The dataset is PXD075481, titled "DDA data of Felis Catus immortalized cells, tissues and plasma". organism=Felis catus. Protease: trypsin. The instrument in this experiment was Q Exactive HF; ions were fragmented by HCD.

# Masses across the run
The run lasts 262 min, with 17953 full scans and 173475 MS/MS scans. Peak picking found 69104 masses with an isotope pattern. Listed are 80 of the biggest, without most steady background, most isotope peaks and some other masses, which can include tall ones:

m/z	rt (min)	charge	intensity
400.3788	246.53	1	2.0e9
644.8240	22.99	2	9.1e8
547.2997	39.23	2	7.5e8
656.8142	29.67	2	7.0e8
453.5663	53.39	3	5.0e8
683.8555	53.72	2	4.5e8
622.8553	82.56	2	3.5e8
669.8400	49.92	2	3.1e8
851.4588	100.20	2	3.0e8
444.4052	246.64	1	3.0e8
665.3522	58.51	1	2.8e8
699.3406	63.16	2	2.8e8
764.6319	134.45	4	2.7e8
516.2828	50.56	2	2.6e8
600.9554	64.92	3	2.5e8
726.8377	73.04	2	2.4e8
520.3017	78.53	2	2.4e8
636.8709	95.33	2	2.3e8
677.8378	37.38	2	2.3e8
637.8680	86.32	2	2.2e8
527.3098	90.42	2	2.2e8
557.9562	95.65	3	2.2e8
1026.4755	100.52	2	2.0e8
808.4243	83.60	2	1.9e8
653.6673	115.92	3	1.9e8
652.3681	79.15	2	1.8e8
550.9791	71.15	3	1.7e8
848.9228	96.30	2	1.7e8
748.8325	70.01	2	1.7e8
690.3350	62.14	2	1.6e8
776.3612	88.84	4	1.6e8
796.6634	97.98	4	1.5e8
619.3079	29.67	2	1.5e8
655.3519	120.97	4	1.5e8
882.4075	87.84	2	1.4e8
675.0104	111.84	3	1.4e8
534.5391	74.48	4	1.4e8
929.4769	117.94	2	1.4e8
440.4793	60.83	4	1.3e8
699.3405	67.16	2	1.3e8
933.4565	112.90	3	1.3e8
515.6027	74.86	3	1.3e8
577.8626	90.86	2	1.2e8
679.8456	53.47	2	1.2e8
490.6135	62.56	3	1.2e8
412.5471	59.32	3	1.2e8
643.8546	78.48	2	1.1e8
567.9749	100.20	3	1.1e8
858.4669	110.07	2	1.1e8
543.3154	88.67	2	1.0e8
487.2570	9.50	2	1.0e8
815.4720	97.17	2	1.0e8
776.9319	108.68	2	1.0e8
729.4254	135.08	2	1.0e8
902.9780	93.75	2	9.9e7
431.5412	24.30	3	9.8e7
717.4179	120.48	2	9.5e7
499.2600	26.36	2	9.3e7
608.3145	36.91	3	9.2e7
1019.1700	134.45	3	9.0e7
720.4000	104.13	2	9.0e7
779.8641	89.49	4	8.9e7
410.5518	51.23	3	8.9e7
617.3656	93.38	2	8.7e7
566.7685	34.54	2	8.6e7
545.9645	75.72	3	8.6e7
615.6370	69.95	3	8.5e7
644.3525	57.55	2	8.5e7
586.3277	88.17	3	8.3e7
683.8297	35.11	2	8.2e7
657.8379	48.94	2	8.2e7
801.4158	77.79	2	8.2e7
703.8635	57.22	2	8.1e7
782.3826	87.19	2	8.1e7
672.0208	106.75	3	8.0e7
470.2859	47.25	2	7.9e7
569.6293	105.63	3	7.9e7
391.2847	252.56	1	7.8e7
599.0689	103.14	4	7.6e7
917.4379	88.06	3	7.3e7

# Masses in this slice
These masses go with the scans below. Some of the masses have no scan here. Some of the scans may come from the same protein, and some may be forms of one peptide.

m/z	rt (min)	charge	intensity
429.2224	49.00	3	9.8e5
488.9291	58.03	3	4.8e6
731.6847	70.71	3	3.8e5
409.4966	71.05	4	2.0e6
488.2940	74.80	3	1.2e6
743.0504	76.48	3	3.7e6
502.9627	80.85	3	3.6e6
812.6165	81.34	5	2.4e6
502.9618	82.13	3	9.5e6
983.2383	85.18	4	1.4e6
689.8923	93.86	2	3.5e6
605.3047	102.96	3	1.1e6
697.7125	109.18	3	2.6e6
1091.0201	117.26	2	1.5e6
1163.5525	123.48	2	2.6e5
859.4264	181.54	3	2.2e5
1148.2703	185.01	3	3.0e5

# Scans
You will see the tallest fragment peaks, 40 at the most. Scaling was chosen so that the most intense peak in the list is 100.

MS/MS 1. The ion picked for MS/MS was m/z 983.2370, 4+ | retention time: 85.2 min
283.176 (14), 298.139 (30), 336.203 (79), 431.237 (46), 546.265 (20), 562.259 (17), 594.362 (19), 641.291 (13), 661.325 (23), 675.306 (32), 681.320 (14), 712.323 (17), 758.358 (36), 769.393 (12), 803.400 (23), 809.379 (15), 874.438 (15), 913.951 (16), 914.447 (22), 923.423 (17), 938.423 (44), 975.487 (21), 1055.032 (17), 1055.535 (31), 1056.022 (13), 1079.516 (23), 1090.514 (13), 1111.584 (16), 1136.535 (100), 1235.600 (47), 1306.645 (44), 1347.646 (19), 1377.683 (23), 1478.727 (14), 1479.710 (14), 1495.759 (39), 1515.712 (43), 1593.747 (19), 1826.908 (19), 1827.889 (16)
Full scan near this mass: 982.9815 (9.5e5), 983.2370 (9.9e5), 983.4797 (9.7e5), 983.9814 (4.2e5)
Best hit: VHVSEEGAEPEAMLQVLGPKPTLPAGAEDTAKEDAANR at M+2, moderate, 80%; VHVSEEGAEPEAMLQ[+0.9840]VLGPKPTLPAGAEDTAKEDAANR at M+1, very weak, 5%
The extra dalton could be deamidation or an isotope peak.
What each peak is, taking the likeliest candidate: 431.24: y(4)+, 546.27: y(5)+, 675.31: y(6)+, 803.40: y(7)+, 874.44: y(8)+, 975.49: y(9)+, 1090.51: y(10)+, 1515.71: y(15)+, 758.36: y(15)++, 1826.91: y(18)+, 913.95: y(18)++, 1055.03: y(21)++, 1111.58: y(22)++, 1495.76: y(29)++, 336.20: b(3)+, 681.32: b(6)+, 809.38: b(8)+, 938.42: b(9)+, 283.18: int(GPK), 298.14: int(AEP), 914.45: y(18)++ iso1, 1055.54: y(21)++ iso1

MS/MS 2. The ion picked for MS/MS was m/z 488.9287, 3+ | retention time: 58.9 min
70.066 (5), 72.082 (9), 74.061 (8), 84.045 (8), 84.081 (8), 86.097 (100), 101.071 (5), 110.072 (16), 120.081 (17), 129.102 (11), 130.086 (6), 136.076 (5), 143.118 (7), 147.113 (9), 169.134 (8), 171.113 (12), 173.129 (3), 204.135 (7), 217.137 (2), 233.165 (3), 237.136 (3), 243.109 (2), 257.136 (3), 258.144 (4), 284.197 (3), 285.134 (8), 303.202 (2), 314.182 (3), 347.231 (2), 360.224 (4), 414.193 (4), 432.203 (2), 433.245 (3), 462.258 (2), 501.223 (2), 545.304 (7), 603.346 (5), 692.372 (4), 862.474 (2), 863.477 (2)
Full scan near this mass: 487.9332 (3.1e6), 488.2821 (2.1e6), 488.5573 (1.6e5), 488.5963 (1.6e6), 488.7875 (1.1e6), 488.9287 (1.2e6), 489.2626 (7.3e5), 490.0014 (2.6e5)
Best hit: SSELVSANRLFGGK, weak, 50%; HFFSQTLGLGTQK at M+1, very weak, 30%
More than one peptide fits the precursor and some of the fragments.
What each peak is, taking the likeliest candidate: 147.11: y(1)+, 74.06: y(1)++, 204.14: y(2)+, 862.47: y(8)+, 129.10: y(1)-H2O+, 130.09: y(1)-NH3+, 258.14: int(VSA), 72.08: V immonium, 84.05: E-H2O immonium, 84.08: K-NH3 immonium, 86.10: L/I immonium, 120.08: F immonium, 863.48: y(8)+ iso1

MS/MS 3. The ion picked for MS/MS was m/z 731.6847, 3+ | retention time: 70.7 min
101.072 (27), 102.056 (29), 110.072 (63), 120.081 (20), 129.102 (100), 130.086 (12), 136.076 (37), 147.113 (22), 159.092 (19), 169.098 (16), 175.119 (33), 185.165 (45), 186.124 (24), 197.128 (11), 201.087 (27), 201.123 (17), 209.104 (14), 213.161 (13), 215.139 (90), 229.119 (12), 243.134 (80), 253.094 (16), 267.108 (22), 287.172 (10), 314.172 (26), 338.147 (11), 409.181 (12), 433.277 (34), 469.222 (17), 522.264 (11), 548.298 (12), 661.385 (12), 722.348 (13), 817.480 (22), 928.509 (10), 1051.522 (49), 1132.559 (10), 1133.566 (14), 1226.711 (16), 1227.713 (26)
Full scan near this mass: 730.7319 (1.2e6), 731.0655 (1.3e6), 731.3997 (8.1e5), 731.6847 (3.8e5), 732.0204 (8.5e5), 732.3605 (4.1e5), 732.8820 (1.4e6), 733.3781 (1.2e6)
Best hit: LVQAEYWHDPIKEDMYR, strong, 90%
What each peak is: 175.12: y(1)+, 469.22: y(3)+, 1051.52: y(8)+, 213.16: b(2)+, 185.17: a(2)+, 101.07: Q immonium, 102.06: E immonium, 110.07: H immonium, 136.08: Y immonium, 159.09: W immonium
Apparently also in the isolation window: LEAELAAHEPAIQGVLDTGKK [z=3] - 147.11: y(1)+, 243.13: b(2)+, 314.17: b(3)+, 433.28: y(4)+, 661.39: y(6)+, 817.48: y(8)+, 1132.56: b(11)+, 1226.71: y(12)+

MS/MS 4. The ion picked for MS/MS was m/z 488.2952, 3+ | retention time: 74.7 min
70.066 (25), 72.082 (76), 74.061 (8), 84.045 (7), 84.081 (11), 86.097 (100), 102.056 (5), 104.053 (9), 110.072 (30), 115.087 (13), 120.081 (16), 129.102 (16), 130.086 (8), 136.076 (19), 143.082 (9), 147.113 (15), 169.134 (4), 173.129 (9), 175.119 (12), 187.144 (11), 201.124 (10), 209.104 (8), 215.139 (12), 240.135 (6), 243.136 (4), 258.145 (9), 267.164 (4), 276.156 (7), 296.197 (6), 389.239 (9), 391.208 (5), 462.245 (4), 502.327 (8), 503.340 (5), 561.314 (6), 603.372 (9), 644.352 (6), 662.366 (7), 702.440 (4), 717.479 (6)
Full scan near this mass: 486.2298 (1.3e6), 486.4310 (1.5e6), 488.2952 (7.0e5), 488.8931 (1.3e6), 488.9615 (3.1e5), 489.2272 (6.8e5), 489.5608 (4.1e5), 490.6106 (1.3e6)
Best hit: GPVHAVTVVTLLEK, very strong, 99%
What each peak is: 147.11: y(1)+, 74.06: y(1)++, 276.16: y(2)+, 389.24: y(3)+, 502.33: y(4)+, 603.37: y(5)+, 702.44: y(6)+, 391.21: b(4)+, 462.25: b(5)+, 561.31: b(6)+, 662.37: b(7)+, 129.10: y(1)-H2O+, 130.09: y(1)-NH3+, 258.15: y(2)-H2O+, 644.35: b(7)-H2O+, 173.13: int(VT-CO), 187.14: int(TL-CO), 201.12: int(VT), 209.10: int(HA), 215.14: int(TL), 243.14: int(LE), 70.07: P immonium, 72.08: V immonium, 84.05: E-H2O immonium, 84.08: K-NH3 immonium, 86.10: L/I immonium, 102.06: E immonium, 110.07: H immonium

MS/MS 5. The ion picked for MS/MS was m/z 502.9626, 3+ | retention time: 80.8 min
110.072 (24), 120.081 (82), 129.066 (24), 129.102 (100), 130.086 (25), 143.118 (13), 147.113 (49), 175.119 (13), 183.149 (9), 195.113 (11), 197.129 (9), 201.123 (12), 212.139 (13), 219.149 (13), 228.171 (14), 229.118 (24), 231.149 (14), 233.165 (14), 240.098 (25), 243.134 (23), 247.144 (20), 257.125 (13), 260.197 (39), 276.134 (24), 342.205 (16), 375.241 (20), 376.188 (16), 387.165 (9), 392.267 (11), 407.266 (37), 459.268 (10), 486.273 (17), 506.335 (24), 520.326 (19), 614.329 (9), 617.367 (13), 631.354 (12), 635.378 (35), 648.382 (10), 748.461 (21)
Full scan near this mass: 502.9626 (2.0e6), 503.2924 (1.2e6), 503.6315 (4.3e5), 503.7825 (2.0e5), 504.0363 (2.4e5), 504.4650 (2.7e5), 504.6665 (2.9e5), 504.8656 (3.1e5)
Best hit: KVFQQQLEVFLK, very strong, 99%
What each peak is: 147.11: y(1)+, 260.20: y(2)+, 407.27: y(3)+, 506.34: y(4)+, 635.38: y(5)+, 748.46: y(6)+, 228.17: b(2)+, 375.24: b(3)+, 631.35: b(5)+, 129.10: y(1)-H2O+, 130.09: y(1)-NH3+, 617.37: y(5)-H2O+, 486.27: b(4)-NH3+, 614.33: b(5)-NH3+, 201.12: int(EV-CO), 219.15: int(VF-CO), 229.12: int(EV), 243.13: int(LE), 247.14: int(VF), 257.13: int(QQ), 276.13: int(FQ), 342.21: int(LEV), 376.19: int(EVF), 120.08: F immonium

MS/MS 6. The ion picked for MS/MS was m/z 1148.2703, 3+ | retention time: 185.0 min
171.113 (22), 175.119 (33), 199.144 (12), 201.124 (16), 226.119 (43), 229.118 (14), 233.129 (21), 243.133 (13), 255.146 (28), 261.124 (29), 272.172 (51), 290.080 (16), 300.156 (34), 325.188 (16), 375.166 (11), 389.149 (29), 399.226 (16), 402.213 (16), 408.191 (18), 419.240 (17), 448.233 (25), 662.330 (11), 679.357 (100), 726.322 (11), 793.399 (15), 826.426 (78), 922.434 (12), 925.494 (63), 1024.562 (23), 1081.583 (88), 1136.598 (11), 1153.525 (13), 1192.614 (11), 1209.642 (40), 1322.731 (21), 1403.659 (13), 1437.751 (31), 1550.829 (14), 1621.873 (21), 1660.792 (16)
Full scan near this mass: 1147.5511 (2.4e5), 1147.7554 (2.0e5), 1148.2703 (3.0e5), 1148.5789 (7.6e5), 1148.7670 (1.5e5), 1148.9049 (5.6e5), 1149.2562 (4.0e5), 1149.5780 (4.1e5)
Best hit: YKC[+57.0215]EVIEGLEDDTAVVALDLQGVVFPYFPR, strong, 90%
What each peak is: 175.12: y(1)+, 272.17: y(2)+, 419.24: y(3)+, 679.36: y(5)+, 826.43: y(6)+, 925.49: y(7)+, 1024.56: y(8)+, 1081.58: y(9)+, 1209.64: y(10)+, 1322.73: y(11)+, 1437.75: y(12)+, 1550.83: y(13)+, 1621.87: y(14)+, 793.40: b(6)+, 922.43: b(7)+, 726.32: b(12)++, 255.15: y(2)-NH3+, 402.21: y(3)-NH3+, 662.33: y(5)-NH3+, 1192.61: y(10)-NH3+, 171.11: int(GL), 199.14: int(VV), 201.12: int(EV-CO), 229.12: int(EV), 233.13: int(PY-CO), 243.13: int(IE), 261.12: int(PY), 290.08: int(C[+57.0215]E), 300.16: int(IEG), 389.15: int(C[+57.0215]EV), 399.23: int(VIEG), 408.19: int(FPY)

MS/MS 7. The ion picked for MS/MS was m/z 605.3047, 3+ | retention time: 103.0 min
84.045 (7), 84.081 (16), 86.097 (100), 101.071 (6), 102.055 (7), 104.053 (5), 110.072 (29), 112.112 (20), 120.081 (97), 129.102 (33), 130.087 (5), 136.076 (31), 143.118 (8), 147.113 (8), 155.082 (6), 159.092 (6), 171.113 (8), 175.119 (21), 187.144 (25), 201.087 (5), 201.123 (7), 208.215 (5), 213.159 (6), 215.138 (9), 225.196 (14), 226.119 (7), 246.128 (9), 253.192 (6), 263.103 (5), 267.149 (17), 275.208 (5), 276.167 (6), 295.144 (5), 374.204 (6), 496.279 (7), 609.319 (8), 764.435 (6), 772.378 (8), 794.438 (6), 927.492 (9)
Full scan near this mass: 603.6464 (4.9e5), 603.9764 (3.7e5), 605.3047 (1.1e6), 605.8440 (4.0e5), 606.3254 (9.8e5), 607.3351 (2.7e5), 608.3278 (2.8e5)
Best hit: FFFDVGSNKYGVFMR, moderate, 70%
What each peak is: 175.12: y(1)+, 609.32: y(5)+, 772.38: y(6)+, 295.14: b(2)+, 267.15: a(2)+, 84.08: K-NH3 immonium, 104.05: M immonium, 120.08: F immonium, 136.08: Y immonium

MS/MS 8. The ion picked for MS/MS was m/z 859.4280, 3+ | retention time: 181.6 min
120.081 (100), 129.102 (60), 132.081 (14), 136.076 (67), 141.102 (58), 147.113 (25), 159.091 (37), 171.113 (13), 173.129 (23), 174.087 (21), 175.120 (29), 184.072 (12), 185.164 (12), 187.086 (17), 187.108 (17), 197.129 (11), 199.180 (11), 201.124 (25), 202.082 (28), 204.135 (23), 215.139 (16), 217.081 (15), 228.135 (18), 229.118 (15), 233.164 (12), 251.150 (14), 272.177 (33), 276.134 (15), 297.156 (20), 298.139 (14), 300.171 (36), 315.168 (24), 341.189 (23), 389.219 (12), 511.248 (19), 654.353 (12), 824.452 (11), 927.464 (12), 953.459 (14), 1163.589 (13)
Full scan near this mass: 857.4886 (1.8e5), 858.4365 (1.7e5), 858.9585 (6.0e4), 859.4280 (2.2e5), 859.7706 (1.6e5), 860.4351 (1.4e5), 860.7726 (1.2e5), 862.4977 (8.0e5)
Best hit: NSIFQLMIHTLDPLAEELGSYGK, strong, 90%
What each peak is: 147.11: y(1)+, 204.14: y(2)+, 511.25: y(5)+, 953.46: y(9)+, 1163.59: y(11)+, 202.08: b(2)+, 315.17: b(3)+, 129.10: y(1)-H2O+, 187.11: y(2)-NH3+, 184.07: b(2)-H2O+, 297.16: b(3)-H2O+, 298.14: b(3)-NH3+, 174.09: a(2)+, 171.11: int(LG), 173.13: int(SI-CO), 197.13: int(TL-H2O), 201.12: int(SI), 215.14: int(TL), 229.12: int(LD), 251.15: int(IH), 276.13: int(FQ), 389.22: int(IFQ), 120.08: F immonium, 136.08: Y immonium

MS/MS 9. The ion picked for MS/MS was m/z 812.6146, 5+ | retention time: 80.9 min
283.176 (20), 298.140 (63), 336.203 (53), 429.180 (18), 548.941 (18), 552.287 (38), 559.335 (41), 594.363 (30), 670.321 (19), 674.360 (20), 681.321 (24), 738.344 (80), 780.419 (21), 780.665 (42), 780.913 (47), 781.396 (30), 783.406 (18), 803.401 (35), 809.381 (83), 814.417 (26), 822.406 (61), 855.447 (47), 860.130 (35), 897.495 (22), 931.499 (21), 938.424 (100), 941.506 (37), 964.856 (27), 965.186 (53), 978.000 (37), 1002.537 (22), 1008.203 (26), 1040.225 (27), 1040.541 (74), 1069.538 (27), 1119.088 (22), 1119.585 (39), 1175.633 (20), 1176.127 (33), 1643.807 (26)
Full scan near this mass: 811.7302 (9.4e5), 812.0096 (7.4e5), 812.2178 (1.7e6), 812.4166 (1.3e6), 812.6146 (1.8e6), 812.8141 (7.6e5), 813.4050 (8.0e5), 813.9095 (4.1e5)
Best hit: VHVSEEGAEPEAMLQVLGPKPTLPAGAEDTAKEDAANRK at M+3, moderate, 80%; VHVSEEGAEPEAMLQ[+0.9840]VLGPKPTLPAGAEDTAKEDAANRK at M+2, very weak, 10%
The extra dalton could be deamidation or an isotope peak.
What each peak is, taking the likeliest candidate: 559.34: y(5)+, 674.36: y(6)+, 803.40: y(7)+, 931.50: y(8)+, 1002.54: y(9)+, 1643.81: y(16)+, 822.41: y(16)++, 978.00: y(19)++, 1119.09: y(22)++, 1175.63: y(23)++, 897.50: y(26)+++, 964.86: y(28)+++, 1040.23: y(30)+++, 336.20: b(3)+, 552.29: b(5)+, 681.32: b(6)+, 738.34: b(7)+, 809.38: b(8)+, 938.42: b(9)+, 283.18: int(GPK), 298.14: int(AEP), 429.18: int(PEAM), 670.32: int(PEAMLQ), 965.19: y(28)+++ iso1, 1119.59: y(22)++ iso1, 1176.13: y(23)++ iso1

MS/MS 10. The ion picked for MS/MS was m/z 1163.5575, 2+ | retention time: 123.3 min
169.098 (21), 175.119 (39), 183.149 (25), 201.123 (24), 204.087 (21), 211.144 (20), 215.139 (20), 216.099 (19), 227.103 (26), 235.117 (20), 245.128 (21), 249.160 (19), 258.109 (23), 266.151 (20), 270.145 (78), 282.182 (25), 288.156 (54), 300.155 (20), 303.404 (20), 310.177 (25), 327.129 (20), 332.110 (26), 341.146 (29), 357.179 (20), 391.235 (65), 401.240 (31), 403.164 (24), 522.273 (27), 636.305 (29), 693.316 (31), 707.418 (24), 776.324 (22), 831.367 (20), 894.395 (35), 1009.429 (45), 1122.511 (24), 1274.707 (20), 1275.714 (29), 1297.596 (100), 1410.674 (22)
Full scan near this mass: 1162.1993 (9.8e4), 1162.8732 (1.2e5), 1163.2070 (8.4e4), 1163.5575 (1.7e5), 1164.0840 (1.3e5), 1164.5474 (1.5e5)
Best hit: TSVLLSWEIPENYNSAMPFK, strong, 90%
What each peak is: 391.24: y(3)+, 522.27: y(4)+, 1297.60: y(11)+, 1410.67: y(12)+, 288.16: b(3)+, 401.24: b(4)+, 270.15: b(3)-H2O+, 341.15: int(PEN), 403.16: int(SWE)

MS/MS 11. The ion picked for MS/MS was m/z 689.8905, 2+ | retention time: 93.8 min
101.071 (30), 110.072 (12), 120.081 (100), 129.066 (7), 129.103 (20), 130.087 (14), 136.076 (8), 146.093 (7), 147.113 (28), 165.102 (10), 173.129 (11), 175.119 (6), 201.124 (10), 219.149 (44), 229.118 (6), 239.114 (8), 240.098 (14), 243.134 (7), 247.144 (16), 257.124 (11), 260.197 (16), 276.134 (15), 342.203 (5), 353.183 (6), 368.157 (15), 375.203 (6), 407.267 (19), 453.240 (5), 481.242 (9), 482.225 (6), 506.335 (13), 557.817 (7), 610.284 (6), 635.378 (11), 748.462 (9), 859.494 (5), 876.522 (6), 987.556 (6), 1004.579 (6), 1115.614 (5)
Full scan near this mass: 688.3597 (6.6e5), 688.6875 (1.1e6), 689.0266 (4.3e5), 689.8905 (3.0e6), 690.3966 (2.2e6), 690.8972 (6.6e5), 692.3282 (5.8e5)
Relative to scan 5, the neutral mass is about 128.10 Da lighter. Shared peaks include that scan's y(1)+, y(2)+, y(3)+, y(4)+, y(5)+ and y(6)+. Shifted by that mass: scan 5's b(3)+ to 247.14 (b(2)+ here).
Best hit: VFQQQLEVFLK, very strong, 99%
What each peak is: 147.11: y(1)+, 260.20: y(2)+, 407.27: y(3)+, 506.34: y(4)+, 635.38: y(5)+, 748.46: y(6)+, 876.52: y(7)+, 1004.58: y(8)+, 247.14: b(2)+, 375.20: b(3)+, 129.10: y(1)-H2O+, 130.09: y(1)-NH3+, 859.49: y(7)-NH3+, 987.56: y(8)-NH3+, 1115.61: y(9)-NH3+, 557.82: y(9)-H2O++, 219.15: a(2)+, 201.12: int(EV-CO), 229.12: int(EV), 243.13: int(LE), 257.12: int(QQ), 276.13: int(FQ), 342.20: int(LEV), 101.07: Q immonium, 120.08: F immonium

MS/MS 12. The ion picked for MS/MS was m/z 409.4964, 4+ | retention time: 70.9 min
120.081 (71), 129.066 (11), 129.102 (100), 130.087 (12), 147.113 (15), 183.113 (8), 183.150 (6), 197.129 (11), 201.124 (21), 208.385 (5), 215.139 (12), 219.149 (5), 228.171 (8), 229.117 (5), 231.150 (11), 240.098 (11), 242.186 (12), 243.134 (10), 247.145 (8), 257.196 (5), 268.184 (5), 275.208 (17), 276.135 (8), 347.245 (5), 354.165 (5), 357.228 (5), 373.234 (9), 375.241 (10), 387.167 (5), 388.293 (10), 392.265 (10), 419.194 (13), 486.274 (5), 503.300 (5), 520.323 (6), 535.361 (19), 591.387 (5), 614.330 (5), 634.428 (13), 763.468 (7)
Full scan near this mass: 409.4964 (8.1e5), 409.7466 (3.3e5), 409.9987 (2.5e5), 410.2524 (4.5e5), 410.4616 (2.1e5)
Against scan 5, the neutral mass is about 128.09 Da heavier. Shared peaks include scan 5's b(2)+, b(3)+ and y(1)+. Shifted by that mass: that scan's y(2)+ to 388.29 (y(3)+ here), y(3)+ to 535.36 (y(4)+ here), y(4)+ to 634.43 (y(5)+ here), y(5)+ to 763.47 (y(6)+ here).
Best hit: KVFQQQLEVFLKK, very strong, 99%
What each peak is: 147.11: y(1)+, 275.21: y(2)+, 388.29: y(3)+, 535.36: y(4)+, 268.18: y(4)++, 634.43: y(5)+, 763.47: y(6)+, 228.17: b(2)+, 375.24: b(3)+, 503.30: b(4)+, 129.10: y(1)-H2O+, 130.09: y(1)-NH3+, 257.20: y(2)-H2O+, 373.23: y(6)-H2O++, 357.23: b(3)-H2O+, 486.27: b(4)-NH3+, 614.33: b(5)-NH3+, 347.25: a(3)+, 201.12: int(EV-CO), 215.14: int(LE-CO), 219.15: int(VF-CO), 229.12: int(EV), 242.19: int(LK), 243.13: int(LE), 247.15: int(VF), 276.14: int(FQ), 120.08: F immonium

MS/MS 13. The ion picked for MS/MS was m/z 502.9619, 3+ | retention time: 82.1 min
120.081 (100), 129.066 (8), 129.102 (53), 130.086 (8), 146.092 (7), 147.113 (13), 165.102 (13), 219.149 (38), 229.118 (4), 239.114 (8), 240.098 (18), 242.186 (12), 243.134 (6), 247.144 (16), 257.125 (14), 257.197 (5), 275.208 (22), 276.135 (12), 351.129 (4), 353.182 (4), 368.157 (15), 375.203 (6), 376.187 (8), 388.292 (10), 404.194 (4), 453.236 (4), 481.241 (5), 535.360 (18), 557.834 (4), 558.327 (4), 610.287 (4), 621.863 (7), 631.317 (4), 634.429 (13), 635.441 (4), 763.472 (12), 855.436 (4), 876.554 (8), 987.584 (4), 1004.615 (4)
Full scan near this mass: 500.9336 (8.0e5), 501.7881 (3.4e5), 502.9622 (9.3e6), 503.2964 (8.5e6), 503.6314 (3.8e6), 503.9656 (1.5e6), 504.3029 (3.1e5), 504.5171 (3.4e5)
Relative to scan 12, the neutral mass is about 128.09 Da lighter. Shared peaks include scan 12's y(1)+, y(2)+, y(3)+, y(4)+, y(5)+ and y(6)+. Shifted by that mass: scan 12's b(3)+ to 247.14 (b(2)+ here), b(4)+ to 375.20 (b(3)+ here).
Best hit: VFQQQLEVFLKK, very strong, 99%
What each peak is: 147.11: y(1)+, 275.21: y(2)+, 388.29: y(3)+, 535.36: y(4)+, 634.43: y(5)+, 763.47: y(6)+, 876.55: y(7)+, 1004.62: y(8)+, 247.14: b(2)+, 375.20: b(3)+, 631.32: b(5)+, 129.10: y(1)-H2O+, 130.09: y(1)-NH3+, 257.20: y(2)-H2O+, 987.58: y(8)-NH3+, 557.83: y(9)-H2O++, 558.33: y(9)-NH3++, 621.86: y(10)-H2O++, 855.44: b(7)-H2O+, 219.15: a(2)+, 229.12: int(EV), 242.19: int(LK), 243.13: int(LE), 257.13: int(QQ), 276.14: int(FQ), 376.19: int(EVF), 404.19: int(FQQ), 120.08: F immonium

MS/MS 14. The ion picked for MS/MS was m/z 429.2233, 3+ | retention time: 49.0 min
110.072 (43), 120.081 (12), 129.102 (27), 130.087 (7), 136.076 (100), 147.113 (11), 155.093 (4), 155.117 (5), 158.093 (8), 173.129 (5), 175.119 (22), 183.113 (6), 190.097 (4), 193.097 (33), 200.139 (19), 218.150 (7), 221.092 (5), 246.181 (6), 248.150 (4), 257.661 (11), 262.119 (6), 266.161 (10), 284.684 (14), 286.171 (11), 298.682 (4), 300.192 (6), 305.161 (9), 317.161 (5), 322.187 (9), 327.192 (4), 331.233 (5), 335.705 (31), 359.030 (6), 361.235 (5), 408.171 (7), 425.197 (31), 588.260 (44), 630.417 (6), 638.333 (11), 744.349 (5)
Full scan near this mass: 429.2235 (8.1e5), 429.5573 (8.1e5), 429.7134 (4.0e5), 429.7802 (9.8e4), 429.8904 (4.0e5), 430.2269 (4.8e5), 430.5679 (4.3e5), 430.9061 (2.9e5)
Best hit: HKLYGVYCFR, very strong, 99%
What each peak is: 175.12: y(1)+, 322.19: y(2)+, 425.20: y(3)+, 588.26: y(4)+, 744.35: y(6)+, 266.16: b(2)+, 158.09: y(1)-NH3+, 305.16: y(2)-NH3+, 408.17: y(3)-NH3+, 248.15: b(2)-H2O+, 361.24: b(3)-H2O+, 193.10: int(YG-CO), 221.09: int(YG), 110.07: H immonium, 120.08: F immonium, 136.08: Y immonium

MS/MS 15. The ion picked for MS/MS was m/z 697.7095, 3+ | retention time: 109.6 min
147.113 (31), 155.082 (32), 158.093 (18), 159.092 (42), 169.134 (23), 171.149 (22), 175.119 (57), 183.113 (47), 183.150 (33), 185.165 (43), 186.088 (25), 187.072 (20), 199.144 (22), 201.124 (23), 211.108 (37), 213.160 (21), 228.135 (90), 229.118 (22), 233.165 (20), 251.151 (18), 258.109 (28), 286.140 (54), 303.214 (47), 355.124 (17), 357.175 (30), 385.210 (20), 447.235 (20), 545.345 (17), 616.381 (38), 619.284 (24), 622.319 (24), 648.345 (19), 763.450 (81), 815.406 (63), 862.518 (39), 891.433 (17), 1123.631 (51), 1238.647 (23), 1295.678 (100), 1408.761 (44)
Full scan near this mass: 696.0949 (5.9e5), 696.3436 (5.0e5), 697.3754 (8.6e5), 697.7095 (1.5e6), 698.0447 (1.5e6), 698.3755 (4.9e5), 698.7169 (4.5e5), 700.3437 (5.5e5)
Best hit: LNAGEVVIGDGGFVFALEKR, very strong, 99%
What each peak is: 175.12: y(1)+, 303.21: y(2)+, 545.35: y(4)+, 616.38: y(5)+, 763.45: y(6)+, 862.52: y(7)+, 1123.63: y(10)+, 1238.65: y(11)+, 1295.68: y(12)+, 648.35: y(12)++, 1408.76: y(13)+, 228.14: b(2)+, 158.09: y(1)-NH3+, 211.11: b(2)-NH3+, 171.15: int(VV-CO), 185.17: int(VI-CO), 186.09: int(NA), 187.07: int(GE), 199.14: int(VV), 201.12: int(EV-CO), 213.16: int(VI), 229.12: int(EV), 258.11: int(AGE), 286.14: int(GEV), 357.18: int(AGEV), 385.21: int(GEVV)
Apparently also in the isolation window: HLELEWTVGPIPVGDGWGK [z=3] - 147.11: y(1)+, 251.15: b(2)+, 447.24: y(4)+, 619.28: y(6)+, 622.32: b(5)+, 815.41: y(8)+

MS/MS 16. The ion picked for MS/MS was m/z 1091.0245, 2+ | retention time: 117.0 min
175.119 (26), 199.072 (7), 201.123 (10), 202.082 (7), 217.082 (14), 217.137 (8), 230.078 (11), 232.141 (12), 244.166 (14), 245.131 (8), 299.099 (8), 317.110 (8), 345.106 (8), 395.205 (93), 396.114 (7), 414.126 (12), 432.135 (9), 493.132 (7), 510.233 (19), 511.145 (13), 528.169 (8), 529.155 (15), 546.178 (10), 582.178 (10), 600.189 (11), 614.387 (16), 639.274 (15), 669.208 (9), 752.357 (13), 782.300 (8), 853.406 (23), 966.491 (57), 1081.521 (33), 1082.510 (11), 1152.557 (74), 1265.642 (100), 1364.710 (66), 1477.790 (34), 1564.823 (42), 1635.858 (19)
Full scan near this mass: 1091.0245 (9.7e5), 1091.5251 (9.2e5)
Best hit: GGSDNDASLVIADLTLEDYGR, very strong, 98%
What each peak is: 175.12: y(1)+, 232.14: y(2)+, 395.21: y(3)+, 510.23: y(4)+, 639.27: y(5)+, 752.36: y(6)+, 853.41: y(7)+, 966.49: y(8)+, 1081.52: y(9)+, 1152.56: y(10)+, 1265.64: y(11)+, 1364.71: y(12)+, 1477.79: y(13)+, 1564.82: y(14)+, 1635.86: y(15)+, 202.08: b(3)+, 317.11: b(4)+, 546.18: b(6)+, 299.10: b(4)-H2O+, 414.13: b(5)-NH3+, 528.17: b(6)-H2O+, 529.16: b(6)-NH3+, 600.19: b(7)-NH3+, 1082.51: precursor-NH3++, 201.12: int(SL), 230.08: int(DN), 345.11: int(DND), 432.14: int(SDND)

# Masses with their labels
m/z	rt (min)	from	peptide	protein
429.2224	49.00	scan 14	HKLYGVYCFR	HAPLN4
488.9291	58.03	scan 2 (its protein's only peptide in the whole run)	SSELVSANRLFGGK (only a guess)	SERPINC1 of Bos taurus, a contaminant, if the peptide is right (rests on one peptide)
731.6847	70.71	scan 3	LVQAEYWHDPIKEDMYR	PPT1
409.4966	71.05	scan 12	KVFQQQLEVFLKK	BHMT
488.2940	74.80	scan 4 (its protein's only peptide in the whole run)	GPVHAVTVVTLLEK	CAVIN3 (rests on one peptide)
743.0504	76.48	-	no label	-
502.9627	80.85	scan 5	KVFQQQLEVFLK	BHMT
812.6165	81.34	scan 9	VHVSEEGAEPEAMLQVLGPKPTLPAGAEDTAKEDAANRK at M+3 (uncertain)	GSN
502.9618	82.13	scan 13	VFQQQLEVFLKK	BHMT
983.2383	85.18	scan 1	VHVSEEGAEPEAMLQVLGPKPTLPAGAEDTAKEDAANR at M+2 (uncertain)	GSN
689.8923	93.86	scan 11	VFQQQLEVFLK	BHMT
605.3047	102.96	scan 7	FFFDVGSNKYGVFMR (uncertain)	PURA, if the peptide is right
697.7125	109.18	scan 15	LNAGEVVIGDGGFVFALEKR	BHMT
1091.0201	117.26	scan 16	GGSDNDASLVIADLTLEDYGR	HAPLN4
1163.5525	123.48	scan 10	TSVLLSWEIPENYNSAMPFK	PTPRD
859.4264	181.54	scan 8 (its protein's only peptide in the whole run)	NSIFQLMIHTLDPLAEELGSYGK	SLC24A2 (rests on one peptide)
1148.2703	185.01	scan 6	YKC[+57.0215]EVIEGLEDDTAVVALDLQGVVFPYFPR	HAPLN4

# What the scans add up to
- Scans 1 and 9: 2 peptides of Gelsolin (GSN, A0ABI7X3H6). These scans cover residues 267-305 of its 791 residues.
- Scans 5, 11, 12, 13 and 15: 5 peptides of Betaine--homocysteine S-methyltransferase 1 (BHMT, A0ABI7YFE4). These scans cover residues 17-36 and 139-151 of its 407 residues.
- Scans 6, 14 and 16: 3 peptides of Hyaluronan and proteoglycan link protein 1 (HAPLN4, A0ABI7XVE4). These scans cover residues 139-189 and 365-374 of its 377 residues.